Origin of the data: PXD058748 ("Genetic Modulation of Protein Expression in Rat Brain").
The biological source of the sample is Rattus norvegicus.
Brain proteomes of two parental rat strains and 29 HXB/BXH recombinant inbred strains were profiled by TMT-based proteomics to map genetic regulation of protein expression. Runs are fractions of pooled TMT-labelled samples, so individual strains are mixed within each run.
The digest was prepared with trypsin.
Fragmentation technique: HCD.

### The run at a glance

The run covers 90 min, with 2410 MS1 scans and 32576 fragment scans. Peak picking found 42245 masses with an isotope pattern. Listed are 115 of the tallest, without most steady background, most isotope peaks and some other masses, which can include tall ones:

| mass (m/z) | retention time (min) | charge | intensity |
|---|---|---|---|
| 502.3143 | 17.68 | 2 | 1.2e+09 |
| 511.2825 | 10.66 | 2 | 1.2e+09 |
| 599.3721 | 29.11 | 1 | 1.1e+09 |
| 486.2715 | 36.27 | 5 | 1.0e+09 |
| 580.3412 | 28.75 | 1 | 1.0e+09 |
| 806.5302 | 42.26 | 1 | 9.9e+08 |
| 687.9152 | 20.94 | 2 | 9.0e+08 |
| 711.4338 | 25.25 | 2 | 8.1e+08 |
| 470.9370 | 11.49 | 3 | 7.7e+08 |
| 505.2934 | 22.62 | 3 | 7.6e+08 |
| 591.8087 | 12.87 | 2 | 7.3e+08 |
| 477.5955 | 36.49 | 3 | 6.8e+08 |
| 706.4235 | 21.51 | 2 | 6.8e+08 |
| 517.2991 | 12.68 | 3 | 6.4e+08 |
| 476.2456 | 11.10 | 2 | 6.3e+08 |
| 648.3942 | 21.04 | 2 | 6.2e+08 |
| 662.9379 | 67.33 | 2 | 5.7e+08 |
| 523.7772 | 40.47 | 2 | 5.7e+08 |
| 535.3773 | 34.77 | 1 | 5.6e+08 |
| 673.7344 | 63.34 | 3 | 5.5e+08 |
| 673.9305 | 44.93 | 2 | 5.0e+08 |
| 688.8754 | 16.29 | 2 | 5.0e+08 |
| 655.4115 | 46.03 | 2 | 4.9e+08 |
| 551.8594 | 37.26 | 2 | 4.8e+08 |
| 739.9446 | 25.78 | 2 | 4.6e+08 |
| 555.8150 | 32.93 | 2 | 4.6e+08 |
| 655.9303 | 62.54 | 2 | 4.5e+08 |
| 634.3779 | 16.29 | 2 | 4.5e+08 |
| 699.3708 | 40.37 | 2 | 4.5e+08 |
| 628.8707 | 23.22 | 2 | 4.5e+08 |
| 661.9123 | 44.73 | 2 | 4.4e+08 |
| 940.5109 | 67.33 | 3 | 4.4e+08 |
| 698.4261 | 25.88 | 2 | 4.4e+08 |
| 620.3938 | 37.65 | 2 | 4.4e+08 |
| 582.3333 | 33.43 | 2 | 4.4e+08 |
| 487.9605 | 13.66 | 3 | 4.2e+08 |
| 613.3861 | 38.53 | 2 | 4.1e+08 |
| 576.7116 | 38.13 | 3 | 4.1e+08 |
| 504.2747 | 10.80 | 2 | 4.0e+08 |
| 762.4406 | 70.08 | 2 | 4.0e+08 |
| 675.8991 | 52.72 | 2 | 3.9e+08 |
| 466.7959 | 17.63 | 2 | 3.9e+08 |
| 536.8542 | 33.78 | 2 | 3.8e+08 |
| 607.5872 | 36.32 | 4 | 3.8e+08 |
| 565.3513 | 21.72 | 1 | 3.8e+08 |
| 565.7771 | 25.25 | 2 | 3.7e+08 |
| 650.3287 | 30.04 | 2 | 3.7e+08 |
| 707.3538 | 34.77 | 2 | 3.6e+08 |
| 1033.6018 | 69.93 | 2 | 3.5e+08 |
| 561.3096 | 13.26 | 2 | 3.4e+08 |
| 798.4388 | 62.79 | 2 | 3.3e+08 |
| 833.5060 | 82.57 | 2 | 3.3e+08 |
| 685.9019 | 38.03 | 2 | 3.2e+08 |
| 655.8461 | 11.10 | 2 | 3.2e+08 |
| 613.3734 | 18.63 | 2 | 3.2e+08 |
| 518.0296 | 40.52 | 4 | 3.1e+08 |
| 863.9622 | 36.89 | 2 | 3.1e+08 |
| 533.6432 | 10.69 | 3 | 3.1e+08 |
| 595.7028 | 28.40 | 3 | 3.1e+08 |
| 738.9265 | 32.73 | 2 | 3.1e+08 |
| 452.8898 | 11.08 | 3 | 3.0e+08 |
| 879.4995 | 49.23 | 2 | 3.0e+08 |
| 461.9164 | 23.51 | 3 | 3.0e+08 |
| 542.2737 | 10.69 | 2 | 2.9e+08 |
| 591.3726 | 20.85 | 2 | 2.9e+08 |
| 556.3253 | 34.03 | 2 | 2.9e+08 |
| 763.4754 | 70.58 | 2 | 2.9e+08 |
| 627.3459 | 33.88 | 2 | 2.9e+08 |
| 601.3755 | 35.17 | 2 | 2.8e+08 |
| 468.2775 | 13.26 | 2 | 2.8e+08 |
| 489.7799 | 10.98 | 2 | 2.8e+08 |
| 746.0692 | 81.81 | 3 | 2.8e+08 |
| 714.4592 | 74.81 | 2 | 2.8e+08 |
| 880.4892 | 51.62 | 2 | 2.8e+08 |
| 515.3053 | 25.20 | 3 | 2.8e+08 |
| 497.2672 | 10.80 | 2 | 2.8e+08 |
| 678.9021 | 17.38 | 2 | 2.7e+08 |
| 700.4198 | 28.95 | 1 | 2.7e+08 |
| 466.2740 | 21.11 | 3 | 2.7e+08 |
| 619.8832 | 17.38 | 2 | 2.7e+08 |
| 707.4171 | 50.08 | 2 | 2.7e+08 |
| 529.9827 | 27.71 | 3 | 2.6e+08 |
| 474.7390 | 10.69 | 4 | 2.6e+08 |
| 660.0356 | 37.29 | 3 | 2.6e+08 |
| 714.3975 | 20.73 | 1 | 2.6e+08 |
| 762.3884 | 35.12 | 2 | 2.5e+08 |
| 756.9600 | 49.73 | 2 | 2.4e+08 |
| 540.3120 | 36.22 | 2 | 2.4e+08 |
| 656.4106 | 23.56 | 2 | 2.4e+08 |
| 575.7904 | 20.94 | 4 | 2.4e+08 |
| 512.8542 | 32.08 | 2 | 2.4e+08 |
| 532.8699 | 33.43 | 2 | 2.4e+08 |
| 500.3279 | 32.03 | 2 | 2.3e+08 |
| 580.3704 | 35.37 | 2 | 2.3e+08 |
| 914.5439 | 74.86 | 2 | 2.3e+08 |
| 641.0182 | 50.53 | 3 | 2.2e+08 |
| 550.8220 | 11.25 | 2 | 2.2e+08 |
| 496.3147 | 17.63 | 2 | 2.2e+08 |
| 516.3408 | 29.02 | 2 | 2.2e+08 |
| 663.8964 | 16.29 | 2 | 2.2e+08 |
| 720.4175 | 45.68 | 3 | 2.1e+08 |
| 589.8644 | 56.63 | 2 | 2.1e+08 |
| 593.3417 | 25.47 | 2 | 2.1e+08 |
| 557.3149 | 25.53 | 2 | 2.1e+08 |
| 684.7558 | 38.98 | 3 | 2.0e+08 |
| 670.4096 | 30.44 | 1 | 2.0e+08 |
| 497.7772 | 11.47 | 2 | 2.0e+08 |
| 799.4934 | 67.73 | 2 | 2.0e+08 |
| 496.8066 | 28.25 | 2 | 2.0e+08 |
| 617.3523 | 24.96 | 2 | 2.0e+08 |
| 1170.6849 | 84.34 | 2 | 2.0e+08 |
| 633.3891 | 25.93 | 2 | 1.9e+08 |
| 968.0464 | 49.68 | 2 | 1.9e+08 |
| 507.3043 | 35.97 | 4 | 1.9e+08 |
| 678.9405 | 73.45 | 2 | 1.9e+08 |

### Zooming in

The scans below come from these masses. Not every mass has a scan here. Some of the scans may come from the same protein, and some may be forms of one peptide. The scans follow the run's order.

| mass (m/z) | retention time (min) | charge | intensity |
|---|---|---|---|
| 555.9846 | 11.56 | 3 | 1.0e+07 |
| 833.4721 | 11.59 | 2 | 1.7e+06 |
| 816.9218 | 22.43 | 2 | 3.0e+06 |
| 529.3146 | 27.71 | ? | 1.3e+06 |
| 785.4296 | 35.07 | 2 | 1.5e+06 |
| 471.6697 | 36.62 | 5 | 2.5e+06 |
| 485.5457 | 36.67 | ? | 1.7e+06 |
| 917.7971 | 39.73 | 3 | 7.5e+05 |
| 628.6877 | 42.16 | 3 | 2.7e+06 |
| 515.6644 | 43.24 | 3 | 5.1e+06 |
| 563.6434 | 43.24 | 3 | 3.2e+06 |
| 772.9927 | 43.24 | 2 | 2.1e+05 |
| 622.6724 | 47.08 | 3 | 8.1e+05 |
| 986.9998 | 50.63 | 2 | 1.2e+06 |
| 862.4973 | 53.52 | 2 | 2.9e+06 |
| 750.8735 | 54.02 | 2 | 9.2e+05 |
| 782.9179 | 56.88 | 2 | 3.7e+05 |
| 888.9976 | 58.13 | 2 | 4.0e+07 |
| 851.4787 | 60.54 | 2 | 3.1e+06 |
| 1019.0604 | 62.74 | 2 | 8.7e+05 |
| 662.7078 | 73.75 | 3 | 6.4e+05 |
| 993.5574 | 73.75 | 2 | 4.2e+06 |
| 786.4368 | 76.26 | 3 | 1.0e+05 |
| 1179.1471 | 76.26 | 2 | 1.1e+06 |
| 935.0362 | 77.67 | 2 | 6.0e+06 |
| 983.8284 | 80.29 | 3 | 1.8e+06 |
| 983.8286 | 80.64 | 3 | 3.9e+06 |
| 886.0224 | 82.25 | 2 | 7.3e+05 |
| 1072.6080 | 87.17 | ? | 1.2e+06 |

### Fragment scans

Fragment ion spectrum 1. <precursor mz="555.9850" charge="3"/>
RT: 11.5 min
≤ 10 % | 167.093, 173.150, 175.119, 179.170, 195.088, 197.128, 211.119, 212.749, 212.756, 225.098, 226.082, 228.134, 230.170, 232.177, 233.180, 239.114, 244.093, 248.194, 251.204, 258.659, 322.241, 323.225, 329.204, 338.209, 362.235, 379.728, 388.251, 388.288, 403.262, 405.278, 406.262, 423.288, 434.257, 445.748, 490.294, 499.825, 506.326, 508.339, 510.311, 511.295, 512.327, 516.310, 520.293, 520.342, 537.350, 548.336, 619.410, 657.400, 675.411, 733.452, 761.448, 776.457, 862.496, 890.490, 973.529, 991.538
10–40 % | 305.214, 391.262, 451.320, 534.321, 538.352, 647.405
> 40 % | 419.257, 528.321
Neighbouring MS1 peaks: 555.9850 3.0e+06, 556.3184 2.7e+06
Fragment matches:
305.214: whole tag
329.204: y3-H2O^2+
338.209: y3^2+
379.728: y4-H2O^2+
406.262: b1
451.320: y1
506.326: a2
516.310: b2-H2O
520.342: y2-H2O
534.321: b2
538.352: y2
619.410: a3
647.405: b3
657.400: y3-H2O
675.411: y3
733.452: a4
761.448: b4
776.457: y4
862.496: a5
890.490: b5
973.529: b6-H2O
991.538: b6
Proposed sequence: [+304.2071]-TQLNETHSK[+304.2071]
Reliability: 99%
Close rivals: nothing close

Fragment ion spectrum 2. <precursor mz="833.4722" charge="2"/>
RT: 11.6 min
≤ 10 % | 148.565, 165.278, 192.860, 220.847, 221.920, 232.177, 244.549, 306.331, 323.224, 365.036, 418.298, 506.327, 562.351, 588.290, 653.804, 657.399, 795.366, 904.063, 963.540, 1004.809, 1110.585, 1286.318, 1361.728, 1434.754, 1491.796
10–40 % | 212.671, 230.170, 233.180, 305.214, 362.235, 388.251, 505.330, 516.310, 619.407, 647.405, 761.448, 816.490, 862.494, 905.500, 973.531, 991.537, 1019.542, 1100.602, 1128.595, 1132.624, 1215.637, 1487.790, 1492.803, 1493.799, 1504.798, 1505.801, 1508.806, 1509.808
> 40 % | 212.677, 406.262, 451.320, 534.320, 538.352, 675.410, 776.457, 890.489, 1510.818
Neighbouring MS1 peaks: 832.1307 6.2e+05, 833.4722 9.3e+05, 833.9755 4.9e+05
The same neutral mass as scan 1, at another charge and at about the same time. The peaks in common include scan 1's b3, b4, b5, b6, y1, y2, y3 and y4.
Fragment matches:
305.214: whole tag
406.262: b1
451.320: y1
506.327: a2
516.310: b2-H2O
534.320: b2
538.352: y2
619.407: a3
647.405: b3
657.399: y3-H2O
675.410: y3
761.448: b4
776.457: y4
862.494: a5
890.489: b5
905.500: y5
963.540: a6
973.531: b6-H2O
991.537: b6
1019.542: y6
1100.602: a7
1110.585: b7-H2O
1128.595: b7
1132.624: y7
1215.637: b8
Proposed sequence: [+304.2071]-TQLNETHSK[+304.2071]
Reliability: 99%
Close rivals: nothing close

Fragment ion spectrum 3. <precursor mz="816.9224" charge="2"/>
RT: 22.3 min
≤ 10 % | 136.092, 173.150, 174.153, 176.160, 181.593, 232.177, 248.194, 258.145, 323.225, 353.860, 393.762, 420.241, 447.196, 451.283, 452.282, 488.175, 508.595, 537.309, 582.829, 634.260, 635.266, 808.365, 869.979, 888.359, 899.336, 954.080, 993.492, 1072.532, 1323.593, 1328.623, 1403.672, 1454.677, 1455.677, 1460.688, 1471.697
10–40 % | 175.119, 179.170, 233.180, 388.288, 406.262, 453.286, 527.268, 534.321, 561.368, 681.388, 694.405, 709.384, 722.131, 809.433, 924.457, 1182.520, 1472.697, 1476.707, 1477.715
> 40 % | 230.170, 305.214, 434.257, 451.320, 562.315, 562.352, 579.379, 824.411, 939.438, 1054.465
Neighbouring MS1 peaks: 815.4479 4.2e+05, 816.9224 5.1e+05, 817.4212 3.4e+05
Fragment matches:
305.214: whole tag
406.262: a1
434.257: b1
451.320: y1
534.321: a2
561.368: y2-H2O
562.315: b2
562.352: y2-NH3
579.379: y2
681.388: a3
694.405: y3
709.384: b3
809.433: y4
824.411: b4
924.457: y5
939.438: b5
1054.465: b6
1182.520: b7
Proposed sequence: [+304.2071]-EQFDDDQK[+304.2071]
Reliability: 99%
Close rivals: nothing close

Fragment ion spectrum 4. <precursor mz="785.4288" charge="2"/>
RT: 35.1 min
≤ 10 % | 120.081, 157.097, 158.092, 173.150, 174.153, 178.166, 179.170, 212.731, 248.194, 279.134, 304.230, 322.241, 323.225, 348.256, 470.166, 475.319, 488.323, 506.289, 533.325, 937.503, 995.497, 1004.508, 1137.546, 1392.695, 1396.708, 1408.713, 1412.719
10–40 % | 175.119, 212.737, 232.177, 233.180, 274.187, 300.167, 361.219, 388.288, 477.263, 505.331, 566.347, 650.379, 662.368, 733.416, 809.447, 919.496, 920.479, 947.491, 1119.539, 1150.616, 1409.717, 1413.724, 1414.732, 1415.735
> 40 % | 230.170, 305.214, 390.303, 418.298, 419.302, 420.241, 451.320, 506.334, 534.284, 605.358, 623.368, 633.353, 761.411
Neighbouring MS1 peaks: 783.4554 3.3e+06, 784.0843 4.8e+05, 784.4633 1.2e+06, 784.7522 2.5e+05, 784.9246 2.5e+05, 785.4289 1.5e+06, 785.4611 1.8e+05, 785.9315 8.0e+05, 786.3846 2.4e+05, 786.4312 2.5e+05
Fragment matches:
157.097: internal-GV
305.214: whole tag
420.241: b1
451.320: y1
477.263: b2
506.289: a3
534.284: b3
566.347: y2
605.358: y3-H2O
623.368: y3
633.353: b4
733.416: a5
761.411: b5
809.447: y4
919.496: y5-H2O
920.479: y5-NH3
937.503: y5
947.491: b6
1004.508: b7
1119.539: b8
1150.616: y8
Proposed sequence: [+304.2071]-DGGVQWGDK[+304.2071]
Reliability: 99%
Close rivals: nothing close

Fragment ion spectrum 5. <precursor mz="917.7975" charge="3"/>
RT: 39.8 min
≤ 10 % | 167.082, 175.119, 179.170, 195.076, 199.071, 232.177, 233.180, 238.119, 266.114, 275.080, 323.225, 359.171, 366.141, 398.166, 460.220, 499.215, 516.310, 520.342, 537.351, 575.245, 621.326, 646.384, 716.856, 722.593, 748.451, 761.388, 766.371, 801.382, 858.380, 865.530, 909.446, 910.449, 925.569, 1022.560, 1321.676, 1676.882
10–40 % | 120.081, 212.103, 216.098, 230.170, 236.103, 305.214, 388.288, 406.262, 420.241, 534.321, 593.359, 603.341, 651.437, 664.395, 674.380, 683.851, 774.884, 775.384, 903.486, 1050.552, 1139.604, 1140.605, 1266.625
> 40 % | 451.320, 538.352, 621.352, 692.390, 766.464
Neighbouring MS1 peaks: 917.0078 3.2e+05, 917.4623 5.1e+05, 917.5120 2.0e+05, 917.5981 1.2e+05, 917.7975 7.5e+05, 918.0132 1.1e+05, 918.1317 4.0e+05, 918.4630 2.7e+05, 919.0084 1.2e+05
Fragment matches:
120.081: Imm-F
212.103: internal-PN
216.098: internal-QS
275.080: internal-NC[+57.0215]
305.214: whole tag
359.171: internal-PNF
406.262: b1
451.320: y1
460.220: internal-PNFT
516.310: b2-H2O
520.342: y2-H2O
534.321: b2
538.352: y2
575.245: internal-PNFTD
593.359: a3
603.341: b3-H2O
621.352: b3
651.437: y3
664.395: a4
674.380: b4-H2O
692.390: b4
748.451: y4-H2O
766.464: y4
865.530: y5
903.486: b6
1022.560: a7
1050.552: b7
1139.604: y7
1140.605: y7 iso1
1266.625: b9
1321.676: y9-NH3
Proposed sequence: [+304.2071]-TQSAPNFTDM[+15.9949]QANC[+57.0215]VDISK[+304.2071]
Reliability: 90%
Close rivals: nothing close

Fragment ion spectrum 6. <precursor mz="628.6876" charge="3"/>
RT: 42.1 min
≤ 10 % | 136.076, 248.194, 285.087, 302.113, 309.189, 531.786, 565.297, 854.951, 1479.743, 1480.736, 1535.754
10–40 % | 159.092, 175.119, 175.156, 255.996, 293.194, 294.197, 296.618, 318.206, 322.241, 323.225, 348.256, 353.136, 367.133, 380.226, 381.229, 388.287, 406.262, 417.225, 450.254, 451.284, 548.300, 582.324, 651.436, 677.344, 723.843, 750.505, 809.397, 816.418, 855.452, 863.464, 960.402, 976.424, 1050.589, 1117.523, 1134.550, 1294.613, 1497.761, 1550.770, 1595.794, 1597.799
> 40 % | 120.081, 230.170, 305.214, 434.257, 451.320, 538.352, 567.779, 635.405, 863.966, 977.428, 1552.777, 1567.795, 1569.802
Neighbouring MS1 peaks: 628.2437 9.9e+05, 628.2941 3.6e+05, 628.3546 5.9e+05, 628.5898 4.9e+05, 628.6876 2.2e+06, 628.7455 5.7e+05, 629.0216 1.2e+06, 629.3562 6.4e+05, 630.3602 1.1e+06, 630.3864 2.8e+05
Fragment matches:
159.092: Imm-W
305.214: whole tag
406.262: a1
417.225: b4^2+
434.257: b1
451.320: y1
538.352: y2
548.300: b2
567.779: b6^2+
651.436: y3
677.344: b3
750.505: y4
816.418: b4-NH3
1117.523: b6-NH3
1134.550: b6
Proposed sequence: [+304.2071]-ENERWDVISK[+304.2071]
Reliability: 99%
Close rivals: nothing close

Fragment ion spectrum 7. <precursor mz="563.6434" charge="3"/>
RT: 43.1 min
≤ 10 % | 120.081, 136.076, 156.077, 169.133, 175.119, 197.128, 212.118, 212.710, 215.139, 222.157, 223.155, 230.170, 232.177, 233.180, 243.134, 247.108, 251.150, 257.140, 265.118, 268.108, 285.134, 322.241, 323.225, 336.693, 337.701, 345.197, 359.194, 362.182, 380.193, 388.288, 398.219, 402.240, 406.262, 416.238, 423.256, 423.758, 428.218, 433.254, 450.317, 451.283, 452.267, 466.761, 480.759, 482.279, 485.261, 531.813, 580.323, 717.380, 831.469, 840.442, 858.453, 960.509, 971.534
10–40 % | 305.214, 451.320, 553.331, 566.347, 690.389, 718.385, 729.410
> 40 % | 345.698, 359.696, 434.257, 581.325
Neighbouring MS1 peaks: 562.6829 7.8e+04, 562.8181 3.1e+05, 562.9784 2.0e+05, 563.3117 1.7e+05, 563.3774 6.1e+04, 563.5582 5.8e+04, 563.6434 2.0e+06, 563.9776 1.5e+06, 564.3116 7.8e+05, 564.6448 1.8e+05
Fragment matches:
120.081: Imm-F
136.076: Imm-Y
215.139: internal-LE-CO
223.155: internal-HL-CO
243.134: internal-LE
251.150: internal-HL
257.140: internal-FH-CO
285.134: internal-FH
305.214: whole tag
359.696: b3^2+
362.182: internal-HLE-H2O
380.193: internal-HLE
398.219: internal-FHL
406.262: a1
416.238: b4^2+
434.257: b1
451.320: y1
480.759: b5^2+
553.331: a2
566.347: y2
581.325: b2
690.389: a3
718.385: b3
729.410: y3
831.469: b4
840.442: y4-H2O
858.453: y4
960.509: b5
971.534: y5
Proposed sequence: [+304.2071]-EFHLEYDK[+304.2071]
Reliability: 99%
Close rivals: nothing close

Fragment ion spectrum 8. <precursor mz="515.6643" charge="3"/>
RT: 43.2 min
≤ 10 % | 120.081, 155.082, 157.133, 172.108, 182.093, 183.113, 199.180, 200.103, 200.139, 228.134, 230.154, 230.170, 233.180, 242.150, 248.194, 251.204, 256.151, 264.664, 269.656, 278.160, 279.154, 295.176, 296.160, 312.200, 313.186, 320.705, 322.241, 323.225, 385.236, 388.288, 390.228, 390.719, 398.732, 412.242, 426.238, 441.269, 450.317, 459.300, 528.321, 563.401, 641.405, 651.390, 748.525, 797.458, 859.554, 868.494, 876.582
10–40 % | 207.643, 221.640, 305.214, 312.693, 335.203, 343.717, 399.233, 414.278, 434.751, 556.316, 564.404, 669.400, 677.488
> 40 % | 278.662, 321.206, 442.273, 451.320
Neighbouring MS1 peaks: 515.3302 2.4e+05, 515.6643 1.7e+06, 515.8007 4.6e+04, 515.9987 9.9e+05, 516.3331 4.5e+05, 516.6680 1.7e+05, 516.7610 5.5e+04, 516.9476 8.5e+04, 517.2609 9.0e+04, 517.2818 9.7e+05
Fragment matches:
172.108: internal-QA-CO
200.103: internal-QA
200.139: internal-NI-CO
221.640: b1^2+
228.134: internal-NI
242.150: internal-IQ
269.656: b2-H2O^2+
278.662: b2^2+
305.214: whole tag
313.186: internal-IQA
335.203: b3^2+
390.228: b4-H2O^2+
390.719: b4-NH3^2+
399.233: b4^2+
414.278: a1
426.238: b5-NH3^2+
434.751: b5^2+
442.273: b1
451.320: y1
528.321: a2
556.316: b2
564.404: y2
641.405: a3
651.390: b3-H2O
669.400: b3
677.488: y3
748.525: y4
797.458: b4
859.554: y5-NH3
868.494: b5
876.582: y5
Proposed sequence: [+304.2071]-HNIQALLK[+304.2071]
Reliability: 99%
Close rivals: nothing close

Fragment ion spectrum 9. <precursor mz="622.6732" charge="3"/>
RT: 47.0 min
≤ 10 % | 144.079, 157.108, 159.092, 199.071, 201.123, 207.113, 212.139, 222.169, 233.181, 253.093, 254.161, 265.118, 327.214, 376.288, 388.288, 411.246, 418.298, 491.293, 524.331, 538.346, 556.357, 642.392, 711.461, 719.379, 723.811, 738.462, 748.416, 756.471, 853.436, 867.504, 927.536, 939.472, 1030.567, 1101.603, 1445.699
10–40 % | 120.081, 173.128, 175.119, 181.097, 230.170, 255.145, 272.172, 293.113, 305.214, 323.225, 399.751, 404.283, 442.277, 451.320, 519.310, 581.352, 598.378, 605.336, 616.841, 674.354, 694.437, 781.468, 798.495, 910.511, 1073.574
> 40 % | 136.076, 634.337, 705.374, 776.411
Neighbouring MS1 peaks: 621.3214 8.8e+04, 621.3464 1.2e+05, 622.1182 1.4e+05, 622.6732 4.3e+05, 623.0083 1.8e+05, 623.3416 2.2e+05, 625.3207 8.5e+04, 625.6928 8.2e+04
Fragment matches:
136.076: Imm-Y
157.108: y1-H2O
173.128: internal-SL-CO
175.119: y1
201.123: internal-SL
254.161: y2-H2O
255.145: y2-NH3
265.118: internal-YE-CO
272.172: y2
293.113: internal-YE
305.214: whole tag
327.214: internal-GLR
376.288: a1
399.751: y7^2+
404.283: b1
411.246: y3-NH3
519.310: b2
524.331: y4-NH3
581.352: y5-NH3
598.378: y5
616.841: y11^2+
634.337: b3
674.354: y12^2+
694.437: y6-NH3
705.374: b4
711.461: y6
748.416: a5
776.411: b5
781.468: y7-NH3
798.495: y7
910.511: y8-NH3
927.536: y8
939.472: b6
1073.574: y9-NH3
1445.699: y13-NH3
Proposed sequence: [+304.2071]-VDDAAYESLGLRPR
Reliability: 99%
Close rivals: nothing close

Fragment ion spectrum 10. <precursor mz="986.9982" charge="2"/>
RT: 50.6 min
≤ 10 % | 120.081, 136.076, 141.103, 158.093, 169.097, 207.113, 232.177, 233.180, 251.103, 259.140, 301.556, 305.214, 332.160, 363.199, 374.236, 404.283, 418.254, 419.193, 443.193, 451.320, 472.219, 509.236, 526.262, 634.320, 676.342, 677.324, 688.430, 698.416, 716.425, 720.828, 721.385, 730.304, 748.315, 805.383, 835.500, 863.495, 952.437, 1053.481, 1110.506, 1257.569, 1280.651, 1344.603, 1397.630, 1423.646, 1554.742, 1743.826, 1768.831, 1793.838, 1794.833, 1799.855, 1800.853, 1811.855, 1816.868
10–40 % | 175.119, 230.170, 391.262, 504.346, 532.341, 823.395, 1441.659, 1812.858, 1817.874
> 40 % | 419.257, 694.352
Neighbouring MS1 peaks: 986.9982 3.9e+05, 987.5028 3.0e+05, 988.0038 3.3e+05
Fragment matches:
120.081: Imm-F
136.076: Imm-Y
141.103: internal-PA-CO
158.093: y1-NH3
169.097: internal-PA
175.119: y1
251.103: internal-YS
259.140: y2-NH3
305.214: whole tag
332.160: internal-PSF
363.199: y3
391.262: a1
419.193: internal-PAYS
419.257: b1
504.346: a2
509.236: y4-NH3
526.262: y4
532.341: b2
676.342: y6-H2O
677.324: y6-NH3
688.430: a4
694.352: y6
698.416: b4-H2O
716.425: b4
805.383: y7-H2O
823.395: y7
835.500: a5
863.495: b5
952.437: y8
1053.481: y9
1110.506: y10
1257.569: y11
1344.603: y12
1423.646: y13-H2O
1441.659: y13
1554.742: y14
Proposed sequence: [+304.2071]-NLPSFGTEEPAYSTR
Reliability: 99%
Close rivals: nothing close

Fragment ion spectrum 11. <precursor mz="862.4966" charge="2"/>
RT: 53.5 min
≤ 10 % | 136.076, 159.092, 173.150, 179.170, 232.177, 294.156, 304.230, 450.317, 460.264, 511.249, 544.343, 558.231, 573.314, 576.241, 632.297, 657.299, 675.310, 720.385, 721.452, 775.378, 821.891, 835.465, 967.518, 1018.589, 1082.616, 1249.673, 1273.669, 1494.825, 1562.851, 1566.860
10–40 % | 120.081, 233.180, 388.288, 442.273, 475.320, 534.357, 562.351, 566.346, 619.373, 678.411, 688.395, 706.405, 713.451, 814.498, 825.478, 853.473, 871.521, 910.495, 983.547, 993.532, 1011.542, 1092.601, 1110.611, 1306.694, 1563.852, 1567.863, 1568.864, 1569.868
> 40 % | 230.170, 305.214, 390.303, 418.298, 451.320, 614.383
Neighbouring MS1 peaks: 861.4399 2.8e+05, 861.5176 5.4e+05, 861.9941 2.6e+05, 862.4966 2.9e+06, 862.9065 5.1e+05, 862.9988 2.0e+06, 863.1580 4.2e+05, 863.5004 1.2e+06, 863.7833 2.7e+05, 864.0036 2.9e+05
Fragment matches:
120.081: Imm-F
136.076: Imm-Y
305.214: whole tag
390.303: a1
418.298: b1
451.320: y1
475.320: b2
534.357: a3
544.343: b3-H2O
562.351: b3
573.314: y8-NH3^2+
614.383: y2
619.373: b4
678.411: a5
688.395: b5-H2O
706.405: b5
713.451: y3
814.498: y4
825.478: a6
835.465: b6-H2O
853.473: b6
871.521: y5
910.495: b7
983.547: a8
993.532: b8-H2O
1011.542: b8
1018.589: y6
1082.616: a9
1092.601: b9-H2O
1110.611: b9
1249.673: y9
1273.669: b10
1306.694: y10
Proposed sequence: [+304.2071]-IGSGSFGTVYK[+304.2071]
Reliability: 99%
Close rivals: nothing close

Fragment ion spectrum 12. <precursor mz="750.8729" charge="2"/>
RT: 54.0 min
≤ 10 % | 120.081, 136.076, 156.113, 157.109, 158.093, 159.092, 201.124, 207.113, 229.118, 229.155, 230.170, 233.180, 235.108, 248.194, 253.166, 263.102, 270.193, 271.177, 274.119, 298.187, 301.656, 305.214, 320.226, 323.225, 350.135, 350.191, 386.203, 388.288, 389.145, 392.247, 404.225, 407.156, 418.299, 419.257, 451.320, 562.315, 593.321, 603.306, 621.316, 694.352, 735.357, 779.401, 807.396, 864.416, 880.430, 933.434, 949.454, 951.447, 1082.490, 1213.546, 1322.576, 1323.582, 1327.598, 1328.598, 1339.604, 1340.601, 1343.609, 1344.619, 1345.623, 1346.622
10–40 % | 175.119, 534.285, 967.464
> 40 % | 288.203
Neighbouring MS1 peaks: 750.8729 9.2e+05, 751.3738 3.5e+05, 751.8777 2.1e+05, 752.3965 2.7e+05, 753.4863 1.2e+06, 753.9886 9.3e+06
Fragment matches:
120.081: Imm-F
157.109: y1-H2O
158.093: y1-NH3
159.092: Imm-W
175.119: y1
201.124: internal-DL-CO
207.113: internal-SF-CO
229.118: internal-DL
235.108: internal-SF
263.102: internal-FD
270.193: y2-H2O
271.177: y2-NH3
274.119: internal-SW
288.203: y2
305.214: whole tag
350.135: internal-SFD
386.203: y3-NH3
389.145: internal-DSW
407.156: internal-GSFD
419.257: b1
534.285: b2
593.321: a3
603.306: b3-H2O
621.316: b3
694.352: y6
779.401: a4
807.396: b4
864.416: b5
880.430: y7
933.434: b6-H2O
949.454: y8-H2O
951.447: b6
967.464: y8
1082.490: y9
1213.546: b8
Proposed sequence: [+304.2071]-NDSWGSFDLR
Reliability: 99%
Close rivals: nothing close

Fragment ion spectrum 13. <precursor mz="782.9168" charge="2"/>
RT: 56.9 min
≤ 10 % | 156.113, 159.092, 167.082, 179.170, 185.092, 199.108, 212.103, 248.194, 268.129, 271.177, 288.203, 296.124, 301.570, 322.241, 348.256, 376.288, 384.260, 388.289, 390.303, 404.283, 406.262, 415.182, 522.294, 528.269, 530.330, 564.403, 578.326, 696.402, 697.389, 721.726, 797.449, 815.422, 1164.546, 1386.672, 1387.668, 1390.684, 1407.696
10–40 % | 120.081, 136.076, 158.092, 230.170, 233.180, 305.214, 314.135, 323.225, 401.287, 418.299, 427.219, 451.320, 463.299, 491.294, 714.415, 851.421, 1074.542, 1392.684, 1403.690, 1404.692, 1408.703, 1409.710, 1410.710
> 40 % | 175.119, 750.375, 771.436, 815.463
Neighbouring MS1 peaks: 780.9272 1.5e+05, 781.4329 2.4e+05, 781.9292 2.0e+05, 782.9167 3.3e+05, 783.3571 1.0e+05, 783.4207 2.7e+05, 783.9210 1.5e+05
Fragment matches:
158.092: y1-NH3
159.092: Imm-W
167.082: internal-PS-H2O
175.119: y1
185.092: internal-PS
199.108: internal-TP
271.177: y2-NH3
288.203: y2
296.124: internal-DTP-H2O
305.214: whole tag
314.135: internal-DTP
384.260: y3-NH3
401.287: y3
415.182: internal-TPSE
427.219: internal-PSEL
463.299: a1
491.294: b1
530.330: y4
578.326: b2
696.402: y6-H2O
697.389: y6-NH3
714.415: y6
750.375: b4
797.449: y7-H2O
815.463: y7
851.421: b5
1074.542: y10
1164.546: b8
Proposed sequence: [+304.2071]-WSGDTPSELLR
Reliability: 99%
Close rivals: nothing close

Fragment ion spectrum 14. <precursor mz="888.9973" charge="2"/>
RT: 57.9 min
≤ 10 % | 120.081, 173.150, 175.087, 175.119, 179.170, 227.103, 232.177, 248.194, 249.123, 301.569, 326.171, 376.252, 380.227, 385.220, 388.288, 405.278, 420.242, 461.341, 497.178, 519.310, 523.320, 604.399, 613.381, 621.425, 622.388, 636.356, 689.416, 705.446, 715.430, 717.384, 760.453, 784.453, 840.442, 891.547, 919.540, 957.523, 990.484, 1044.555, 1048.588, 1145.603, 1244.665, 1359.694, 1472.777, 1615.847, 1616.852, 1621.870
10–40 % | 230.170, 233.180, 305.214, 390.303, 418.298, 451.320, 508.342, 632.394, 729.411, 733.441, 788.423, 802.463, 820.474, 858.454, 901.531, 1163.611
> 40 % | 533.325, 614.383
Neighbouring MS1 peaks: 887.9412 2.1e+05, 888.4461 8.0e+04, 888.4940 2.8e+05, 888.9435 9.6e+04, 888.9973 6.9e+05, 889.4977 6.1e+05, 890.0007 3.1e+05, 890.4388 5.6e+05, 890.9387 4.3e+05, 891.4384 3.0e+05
Fragment matches:
305.214: whole tag
390.303: a1
418.298: b1
451.320: y1
533.325: b2
604.399: a3
614.383: y2
632.394: b3
705.446: a4
715.430: b4-H2O
729.411: y3
733.441: b4
802.463: b5-H2O
820.474: b5
840.442: y4-H2O
858.454: y4
891.547: a6
901.531: b6-H2O
919.540: b6
957.523: y5
1044.555: y6
1048.588: b7
1145.603: y7
1163.611: b8
1244.665: y8
1359.694: y9
Proposed sequence: [+304.2071]-LDVTSVEDYK[+304.2071]
Reliability: 99%
Close rivals: nothing close

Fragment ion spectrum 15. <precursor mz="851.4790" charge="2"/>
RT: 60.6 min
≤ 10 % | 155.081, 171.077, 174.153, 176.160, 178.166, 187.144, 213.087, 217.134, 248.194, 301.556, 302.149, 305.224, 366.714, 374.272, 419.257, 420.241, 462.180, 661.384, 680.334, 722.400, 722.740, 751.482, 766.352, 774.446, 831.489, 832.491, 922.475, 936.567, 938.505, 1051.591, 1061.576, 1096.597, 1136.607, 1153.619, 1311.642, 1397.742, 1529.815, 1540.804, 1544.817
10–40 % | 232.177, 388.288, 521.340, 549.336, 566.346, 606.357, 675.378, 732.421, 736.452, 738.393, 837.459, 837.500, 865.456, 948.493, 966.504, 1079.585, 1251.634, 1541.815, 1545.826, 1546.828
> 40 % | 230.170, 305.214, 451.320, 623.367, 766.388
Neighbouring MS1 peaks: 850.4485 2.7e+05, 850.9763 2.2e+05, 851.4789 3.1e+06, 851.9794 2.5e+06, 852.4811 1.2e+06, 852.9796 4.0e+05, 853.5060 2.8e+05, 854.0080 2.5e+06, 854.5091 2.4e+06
Fragment matches:
305.214: whole tag
374.272: a1
419.257: y5^2+
451.320: y1
521.340: a2
549.336: b2
566.346: y2
606.357: b3
623.367: y3
736.452: y4
738.393: a4
766.388: b4
837.459: a5
837.500: y5
865.456: b5
936.567: y6
938.505: a6
948.493: b6-H2O
966.504: b6
1051.591: a7
1061.576: b7-H2O
1079.585: b7
1096.597: y7
1136.607: b8
1153.619: y8
1251.634: b9
Proposed sequence: [+304.2071]-PFGC[+57.0215]VTLGDK[+304.2071]
Reliability: 99%
Close rivals: nothing close

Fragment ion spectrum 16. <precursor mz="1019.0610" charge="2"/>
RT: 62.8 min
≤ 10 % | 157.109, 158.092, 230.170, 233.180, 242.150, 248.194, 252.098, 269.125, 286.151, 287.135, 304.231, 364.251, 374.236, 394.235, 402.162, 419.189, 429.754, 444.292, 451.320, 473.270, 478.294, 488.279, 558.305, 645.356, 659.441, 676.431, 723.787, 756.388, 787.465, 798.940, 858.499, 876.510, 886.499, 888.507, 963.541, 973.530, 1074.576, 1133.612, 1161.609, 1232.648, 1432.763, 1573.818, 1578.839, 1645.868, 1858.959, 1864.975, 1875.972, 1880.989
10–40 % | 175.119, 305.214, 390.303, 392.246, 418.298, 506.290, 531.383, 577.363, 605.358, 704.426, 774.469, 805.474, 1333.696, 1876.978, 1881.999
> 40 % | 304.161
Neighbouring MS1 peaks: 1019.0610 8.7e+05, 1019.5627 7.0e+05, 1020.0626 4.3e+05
Fragment matches:
157.109: y1-H2O
158.092: y1-NH3
175.119: y1
242.150: internal-IQ
286.151: y2-H2O
287.135: y2-NH3
304.161: y2
305.214: whole tag
364.251: a1
392.246: b1
402.162: y3-NH3
419.189: y3
478.294: a2
488.279: b2-H2O
506.290: b2
577.363: a3
605.358: b3
645.356: y5
676.431: a4
704.426: b4
756.388: y6-NH3
787.465: b5-H2O
805.474: b5
858.499: b6-H2O
876.510: b6
886.499: y7
963.541: b7
973.530: y8
1074.576: y9
1133.612: b9-H2O
1161.609: y10
1232.648: y11
1333.696: y12
1432.763: y13
1645.868: y15
Proposed sequence: [+304.2071]-SNVVTASTSIQLLDER
Reliability: 99%
Close rivals: nothing close

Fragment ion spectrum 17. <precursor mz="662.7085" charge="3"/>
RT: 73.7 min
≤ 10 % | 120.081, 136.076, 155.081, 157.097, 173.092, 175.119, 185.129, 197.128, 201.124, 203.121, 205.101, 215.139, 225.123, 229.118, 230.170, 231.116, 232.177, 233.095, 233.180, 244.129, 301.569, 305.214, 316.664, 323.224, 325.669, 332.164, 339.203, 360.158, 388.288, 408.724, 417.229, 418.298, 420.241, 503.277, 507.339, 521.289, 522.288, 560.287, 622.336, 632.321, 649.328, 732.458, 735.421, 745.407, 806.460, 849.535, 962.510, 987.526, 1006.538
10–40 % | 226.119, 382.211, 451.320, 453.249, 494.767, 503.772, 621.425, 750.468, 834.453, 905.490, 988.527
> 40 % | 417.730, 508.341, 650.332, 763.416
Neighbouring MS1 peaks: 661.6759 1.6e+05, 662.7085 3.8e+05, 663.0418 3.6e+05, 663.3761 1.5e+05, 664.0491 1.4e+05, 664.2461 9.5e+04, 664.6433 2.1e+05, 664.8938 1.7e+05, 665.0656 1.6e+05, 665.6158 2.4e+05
Fragment matches:
155.081: internal-AT-H2O
173.092: internal-AT
185.129: internal-LA
201.124: internal-VE-CO
203.121: internal-MV-CO
205.101: internal-TM-CO
226.119: internal-AAT-H2O
229.118: internal-VE
231.116: internal-MV
233.095: internal-TM
244.129: internal-AAT
305.214: whole tag
332.164: internal-TMV
360.158: internal-MVE
420.241: b1
451.320: y1
503.277: b2-H2O
508.341: y2
521.289: b2
621.425: y3
622.336: a3
632.321: b3-H2O
650.332: b3
732.458: y4-H2O
735.421: a4
745.407: b4-H2O
750.468: y4
763.416: b4
806.460: a5
834.453: b5
849.535: y5
905.490: b6
988.527: b7-H2O
1006.538: b7
Proposed sequence: [+304.2071]-DTELAATMVELGK[+304.2071]
Reliability: 99%
Close rivals: nothing close

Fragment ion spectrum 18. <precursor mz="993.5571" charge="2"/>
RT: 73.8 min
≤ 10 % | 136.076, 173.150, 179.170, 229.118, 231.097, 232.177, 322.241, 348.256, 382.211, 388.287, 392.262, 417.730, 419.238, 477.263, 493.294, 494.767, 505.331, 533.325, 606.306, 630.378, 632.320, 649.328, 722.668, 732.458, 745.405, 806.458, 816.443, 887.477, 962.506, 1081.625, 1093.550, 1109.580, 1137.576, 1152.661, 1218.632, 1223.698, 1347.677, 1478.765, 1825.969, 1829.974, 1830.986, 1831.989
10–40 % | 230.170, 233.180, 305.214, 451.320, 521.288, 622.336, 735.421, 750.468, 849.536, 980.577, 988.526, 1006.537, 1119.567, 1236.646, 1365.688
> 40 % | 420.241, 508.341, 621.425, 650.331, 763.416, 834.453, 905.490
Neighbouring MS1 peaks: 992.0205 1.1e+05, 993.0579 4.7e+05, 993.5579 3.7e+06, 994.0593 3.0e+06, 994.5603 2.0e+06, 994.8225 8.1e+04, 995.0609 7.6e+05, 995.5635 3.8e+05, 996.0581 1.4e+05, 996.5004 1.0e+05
The same neutral mass as scan 17, in a different charge state and at about the same time. Recurring here: scan 17's b5, b6, b7, y1, y2, y3, y4 and y5.
Fragment matches:
229.118: internal-VE
231.097: internal-TE
305.214: whole tag
420.241: b1
451.320: y1
493.294: a2
508.341: y2
521.288: b2
621.425: y3
622.336: a3
632.320: b3-H2O
650.331: b3
732.458: y4-H2O
735.421: a4
745.405: b4-H2O
750.468: y4
763.416: b4
806.458: a5
816.443: b5-H2O
834.453: b5
849.536: y5
887.477: b6-H2O
905.490: b6
980.577: y6
988.526: b7-H2O
1006.537: b7
1081.625: y7
1109.580: a8
1119.567: b8-H2O
1137.576: b8
1152.661: y8
1218.632: b9-H2O
1223.698: y9
1236.646: b9
1347.677: b10-H2O
1365.688: b10
1478.765: b11
Proposed sequence: [+304.2071]-DTELAATMVELGK[+304.2071]
Reliability: 99%
Close rivals: nothing close

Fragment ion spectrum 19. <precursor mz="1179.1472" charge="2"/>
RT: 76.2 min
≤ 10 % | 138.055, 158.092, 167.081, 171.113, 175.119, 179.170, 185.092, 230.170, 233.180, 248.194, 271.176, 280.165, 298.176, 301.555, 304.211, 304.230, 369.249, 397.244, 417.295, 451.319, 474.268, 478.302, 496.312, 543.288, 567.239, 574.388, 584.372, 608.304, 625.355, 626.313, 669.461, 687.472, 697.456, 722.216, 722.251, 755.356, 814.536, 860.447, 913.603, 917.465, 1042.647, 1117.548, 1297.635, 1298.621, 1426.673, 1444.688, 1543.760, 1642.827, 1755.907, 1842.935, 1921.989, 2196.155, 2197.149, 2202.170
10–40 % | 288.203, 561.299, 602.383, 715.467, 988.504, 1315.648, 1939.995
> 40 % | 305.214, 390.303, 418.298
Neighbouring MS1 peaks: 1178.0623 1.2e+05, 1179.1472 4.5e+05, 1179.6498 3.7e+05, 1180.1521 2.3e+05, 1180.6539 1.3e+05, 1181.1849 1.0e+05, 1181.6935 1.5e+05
Fragment matches:
158.092: y1-NH3
167.081: internal-PS-H2O
171.113: internal-AV
175.119: y1
185.092: internal-PS
271.176: y2-NH3
280.165: internal-PSI-H2O
288.203: y2
298.176: internal-PSI
305.214: whole tag
390.303: a1
397.244: internal-PSIV
418.298: b1
474.268: y4
496.312: internal-PSIVV
543.288: y5-H2O
561.299: y5
574.388: a3
584.372: b3-H2O
602.383: b3
625.355: internal-PSIVVE
687.472: a4
697.456: b4-H2O
715.467: b4
814.536: b5
860.447: y8
913.603: b6
917.465: y9
988.504: y10
1042.647: b7
1117.548: y11
1297.635: y13-H2O
1298.621: y13-NH3
1315.648: y13
1426.673: y14-H2O
1444.688: y14
1543.760: y15
1642.827: y16
1755.907: y17
1842.935: y18
1921.989: y19-H2O
1939.995: y19
Proposed sequence: [+304.2071]-LPSIVVEPTEAGAVESGELR
Reliability: 99%
Close rivals: nothing close

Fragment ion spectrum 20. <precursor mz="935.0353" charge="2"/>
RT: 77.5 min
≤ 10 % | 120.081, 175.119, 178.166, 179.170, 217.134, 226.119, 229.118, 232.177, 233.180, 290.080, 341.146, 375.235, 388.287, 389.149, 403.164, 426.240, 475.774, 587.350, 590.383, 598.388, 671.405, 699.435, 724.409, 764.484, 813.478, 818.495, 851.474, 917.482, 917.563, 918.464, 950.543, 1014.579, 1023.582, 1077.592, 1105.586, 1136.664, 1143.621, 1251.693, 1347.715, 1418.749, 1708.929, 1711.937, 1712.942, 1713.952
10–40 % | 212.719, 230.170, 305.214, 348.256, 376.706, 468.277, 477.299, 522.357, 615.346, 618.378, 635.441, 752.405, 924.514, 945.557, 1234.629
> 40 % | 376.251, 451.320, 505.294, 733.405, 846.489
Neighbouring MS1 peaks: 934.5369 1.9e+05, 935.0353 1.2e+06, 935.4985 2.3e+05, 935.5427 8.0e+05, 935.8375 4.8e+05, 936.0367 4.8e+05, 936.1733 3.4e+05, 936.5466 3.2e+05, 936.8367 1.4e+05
Fragment matches:
229.118: internal-ID
290.080: internal-C[+57.0215]E
305.214: whole tag
348.256: a1
376.251: b1
389.149: internal-VC[+57.0215]E
403.164: internal-C[+57.0215]EL
451.320: y1
477.299: a2
505.294: b2
522.357: y2
590.383: a3
618.378: b3
635.441: y3
733.405: b4
764.484: y4
818.495: a5
846.489: b5
917.563: a6
924.514: y5
945.557: b6
1023.582: y6
1077.592: a7
1105.586: b7
1136.664: y7
1234.629: b8
1251.693: y8
1347.715: b9
1418.749: b10
Proposed sequence: [+304.2071]-AEIDLVC[+57.0215]ELAK[+304.2071]
Reliability: 99%
Close rivals: nothing close

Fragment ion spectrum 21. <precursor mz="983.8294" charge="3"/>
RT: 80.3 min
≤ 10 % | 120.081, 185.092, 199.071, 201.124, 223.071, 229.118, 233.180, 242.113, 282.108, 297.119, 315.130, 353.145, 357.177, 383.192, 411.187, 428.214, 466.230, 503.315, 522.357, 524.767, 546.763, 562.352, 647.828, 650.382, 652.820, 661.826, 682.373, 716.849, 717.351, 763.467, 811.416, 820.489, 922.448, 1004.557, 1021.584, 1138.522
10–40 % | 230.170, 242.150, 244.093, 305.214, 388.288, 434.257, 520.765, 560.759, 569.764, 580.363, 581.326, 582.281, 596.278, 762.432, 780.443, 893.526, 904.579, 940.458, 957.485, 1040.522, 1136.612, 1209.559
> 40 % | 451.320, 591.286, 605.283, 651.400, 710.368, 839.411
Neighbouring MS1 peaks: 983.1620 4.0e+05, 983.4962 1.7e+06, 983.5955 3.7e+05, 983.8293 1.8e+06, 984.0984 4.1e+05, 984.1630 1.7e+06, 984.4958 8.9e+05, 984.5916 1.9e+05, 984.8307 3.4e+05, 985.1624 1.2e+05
Fragment matches:
120.081: Imm-F
201.124: internal-DI-CO
229.118: internal-DI
242.150: internal-LQ
244.093: internal-DQ
305.214: whole tag
315.130: internal-QAD
357.177: internal-IDQ
428.214: internal-DALQ
434.257: b1
451.320: y1
562.352: y2-H2O
580.363: y2
581.326: b2
651.400: y3
682.373: a3
710.368: b3
762.432: y4-H2O
780.443: y4
811.416: a4
839.411: b4
893.526: y5
922.448: b5-H2O
940.458: b5
1004.557: y6-NH3
1021.584: y6
1136.612: y7
1138.522: b7-CH4SO
1209.559: b8-CH4SO
Proposed sequence: [+304.2071]-EFEETM[+15.9949]DALQADIDQLEAEK[+304.2071]
Reliability: 90%
Close rivals: nothing close

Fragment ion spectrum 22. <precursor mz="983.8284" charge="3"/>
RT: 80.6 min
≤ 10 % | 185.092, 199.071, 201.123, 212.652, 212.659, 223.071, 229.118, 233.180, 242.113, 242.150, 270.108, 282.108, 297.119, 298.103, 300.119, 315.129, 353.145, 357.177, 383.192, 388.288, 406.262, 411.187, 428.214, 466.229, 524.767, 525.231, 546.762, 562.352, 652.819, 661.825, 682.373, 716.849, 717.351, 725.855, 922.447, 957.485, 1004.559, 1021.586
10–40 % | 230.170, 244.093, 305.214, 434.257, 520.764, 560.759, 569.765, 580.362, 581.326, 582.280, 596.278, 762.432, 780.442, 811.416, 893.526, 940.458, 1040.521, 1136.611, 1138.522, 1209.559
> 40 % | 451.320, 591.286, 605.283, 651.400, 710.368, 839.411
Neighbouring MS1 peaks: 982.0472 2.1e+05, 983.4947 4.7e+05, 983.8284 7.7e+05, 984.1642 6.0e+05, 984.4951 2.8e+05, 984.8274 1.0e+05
The same precursor as scan 21 and at about the same time. The peaks in common include scan 21's b5, y1, y2, y3, y4, y5, y6 and y7.
Fragment matches:
201.123: internal-DI-CO
229.118: internal-DI
242.150: internal-LQ
244.093: internal-DQ
305.214: whole tag
315.129: internal-QAD
357.177: internal-IDQ
406.262: a1
428.214: internal-DALQ
434.257: b1
451.320: y1
562.352: y2-H2O
580.362: y2
581.326: b2
651.400: y3
682.373: a3
710.368: b3
762.432: y4-H2O
780.442: y4
811.416: a4
839.411: b4
893.526: y5
922.447: b5-H2O
940.458: b5
1004.559: y6-NH3
1021.586: y6
1136.611: y7
1138.522: b7-CH4SO
1209.559: b8-CH4SO
Proposed sequence: [+304.2071]-EFEETM[+15.9949]DALQADIDQLEAEK[+304.2071]
Reliability: 90%
Close rivals: nothing close

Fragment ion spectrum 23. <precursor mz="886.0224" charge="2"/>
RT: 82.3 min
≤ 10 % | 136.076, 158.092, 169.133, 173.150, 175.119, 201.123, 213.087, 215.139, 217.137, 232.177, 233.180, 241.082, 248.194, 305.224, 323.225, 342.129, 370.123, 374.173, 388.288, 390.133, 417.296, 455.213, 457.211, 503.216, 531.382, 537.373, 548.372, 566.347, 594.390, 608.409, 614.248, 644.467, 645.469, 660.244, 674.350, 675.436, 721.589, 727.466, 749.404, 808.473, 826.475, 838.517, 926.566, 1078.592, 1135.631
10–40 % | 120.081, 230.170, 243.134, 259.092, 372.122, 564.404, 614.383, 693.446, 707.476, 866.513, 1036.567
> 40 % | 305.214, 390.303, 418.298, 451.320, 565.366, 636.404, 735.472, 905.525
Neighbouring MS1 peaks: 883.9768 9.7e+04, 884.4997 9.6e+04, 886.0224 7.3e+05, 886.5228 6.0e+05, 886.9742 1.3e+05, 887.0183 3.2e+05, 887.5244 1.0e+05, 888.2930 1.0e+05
Fragment matches:
120.081: Imm-F
213.087: internal-PD
215.139: internal-EL-CO
243.134: internal-EL
305.214: whole tag
342.129: internal-PDE
390.303: a1
418.298: b1
451.320: y1
455.213: internal-PDEL
537.373: a2
564.404: y2
565.366: b2
608.409: a3
636.404: b3
675.436: y3-H2O
693.446: y3
707.476: a4
735.472: b4
808.473: y4
838.517: a5
866.513: b5
905.525: y5
1036.567: y6
1078.592: b7
1135.631: y7
Proposed sequence: [+304.2071]-LFAVMPDELK[+304.2071]
Reliability: 99%
Close rivals: nothing close

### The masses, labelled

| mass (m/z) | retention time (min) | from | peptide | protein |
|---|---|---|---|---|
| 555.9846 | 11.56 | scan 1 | [+304.2071]-TQLNETHSK[+304.2071] | Ktn1 |
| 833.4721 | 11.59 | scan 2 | [+304.2071]-TQLNETHSK[+304.2071] | Ktn1 |
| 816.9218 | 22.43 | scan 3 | [+304.2071]-EQFDDDQK[+304.2071] | Camsap2 |
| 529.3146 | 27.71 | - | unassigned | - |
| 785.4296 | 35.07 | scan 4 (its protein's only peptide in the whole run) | [+304.2071]-DGGVQWGDK[+304.2071] | Igsf3 (rests on one peptide) |
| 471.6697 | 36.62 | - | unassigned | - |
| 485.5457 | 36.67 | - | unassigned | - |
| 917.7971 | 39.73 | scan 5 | [+304.2071]-TQSAPNFTDM[+15.9949]QANC[+57.0215]VDISK[+304.2071] | Osbpl6 |
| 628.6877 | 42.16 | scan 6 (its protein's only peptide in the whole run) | [+304.2071]-ENERWDVISK[+304.2071] | Nars1 (rests on one peptide) |
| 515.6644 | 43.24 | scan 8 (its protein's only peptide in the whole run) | [+304.2071]-HNIQALLK[+304.2071] | Prkar1a (rests on one peptide) |
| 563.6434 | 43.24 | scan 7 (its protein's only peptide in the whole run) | [+304.2071]-EFHLEYDK[+304.2071] | Cnot2 (rests on one peptide) |
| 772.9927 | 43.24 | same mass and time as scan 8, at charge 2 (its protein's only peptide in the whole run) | [+304.2071]-HNIQALLK[+304.2071] | Prkar1a (rests on one peptide) |
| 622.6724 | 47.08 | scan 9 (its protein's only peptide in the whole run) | [+304.2071]-VDDAAYESLGLRPR | Capn15 (rests on one peptide) |
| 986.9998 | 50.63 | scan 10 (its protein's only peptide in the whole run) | [+304.2071]-NLPSFGTEEPAYSTR | Kat7 (rests on one peptide) |
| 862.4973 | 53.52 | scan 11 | [+304.2071]-IGSGSFGTVYK[+304.2071] | Braf |
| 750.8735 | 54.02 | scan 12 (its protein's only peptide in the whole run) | [+304.2071]-NDSWGSFDLR | Nufip2 (rests on one peptide) |
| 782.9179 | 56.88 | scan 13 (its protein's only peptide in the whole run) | [+304.2071]-WSGDTPSELLR | Dnajc12 (rests on one peptide) |
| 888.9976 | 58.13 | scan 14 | [+304.2071]-LDVTSVEDYK[+304.2071] | Cct5 |
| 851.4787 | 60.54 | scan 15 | [+304.2071]-PFGC[+57.0215]VTLGDK[+304.2071] | Camkv |
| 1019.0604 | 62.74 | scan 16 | [+304.2071]-SNVVTASTSIQLLDER | Cacna2d3 |
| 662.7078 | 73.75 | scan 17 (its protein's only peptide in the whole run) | [+304.2071]-DTELAATMVELGK[+304.2071] | Gipc1 (rests on one peptide) |
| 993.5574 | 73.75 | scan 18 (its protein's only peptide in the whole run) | [+304.2071]-DTELAATMVELGK[+304.2071] | Gipc1 (rests on one peptide) |
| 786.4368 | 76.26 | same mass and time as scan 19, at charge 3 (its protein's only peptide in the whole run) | [+304.2071]-LPSIVVEPTEAGAVESGELR | Lbhd2 (rests on one peptide) |
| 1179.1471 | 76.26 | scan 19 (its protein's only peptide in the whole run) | [+304.2071]-LPSIVVEPTEAGAVESGELR | Lbhd2 (rests on one peptide) |
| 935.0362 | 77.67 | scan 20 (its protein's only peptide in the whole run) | [+304.2071]-AEIDLVC[+57.0215]ELAK[+304.2071] | Mthfd1l (rests on one peptide) |
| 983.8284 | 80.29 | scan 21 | [+304.2071]-EFEETM[+15.9949]DALQADIDQLEAEK[+304.2071] | Dctn1 |
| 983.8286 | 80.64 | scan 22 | [+304.2071]-EFEETM[+15.9949]DALQADIDQLEAEK[+304.2071] | Dctn1 |
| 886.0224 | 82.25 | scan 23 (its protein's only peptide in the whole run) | [+304.2071]-LFAVMPDELK[+304.2071] | Snx13 (rests on one peptide) |
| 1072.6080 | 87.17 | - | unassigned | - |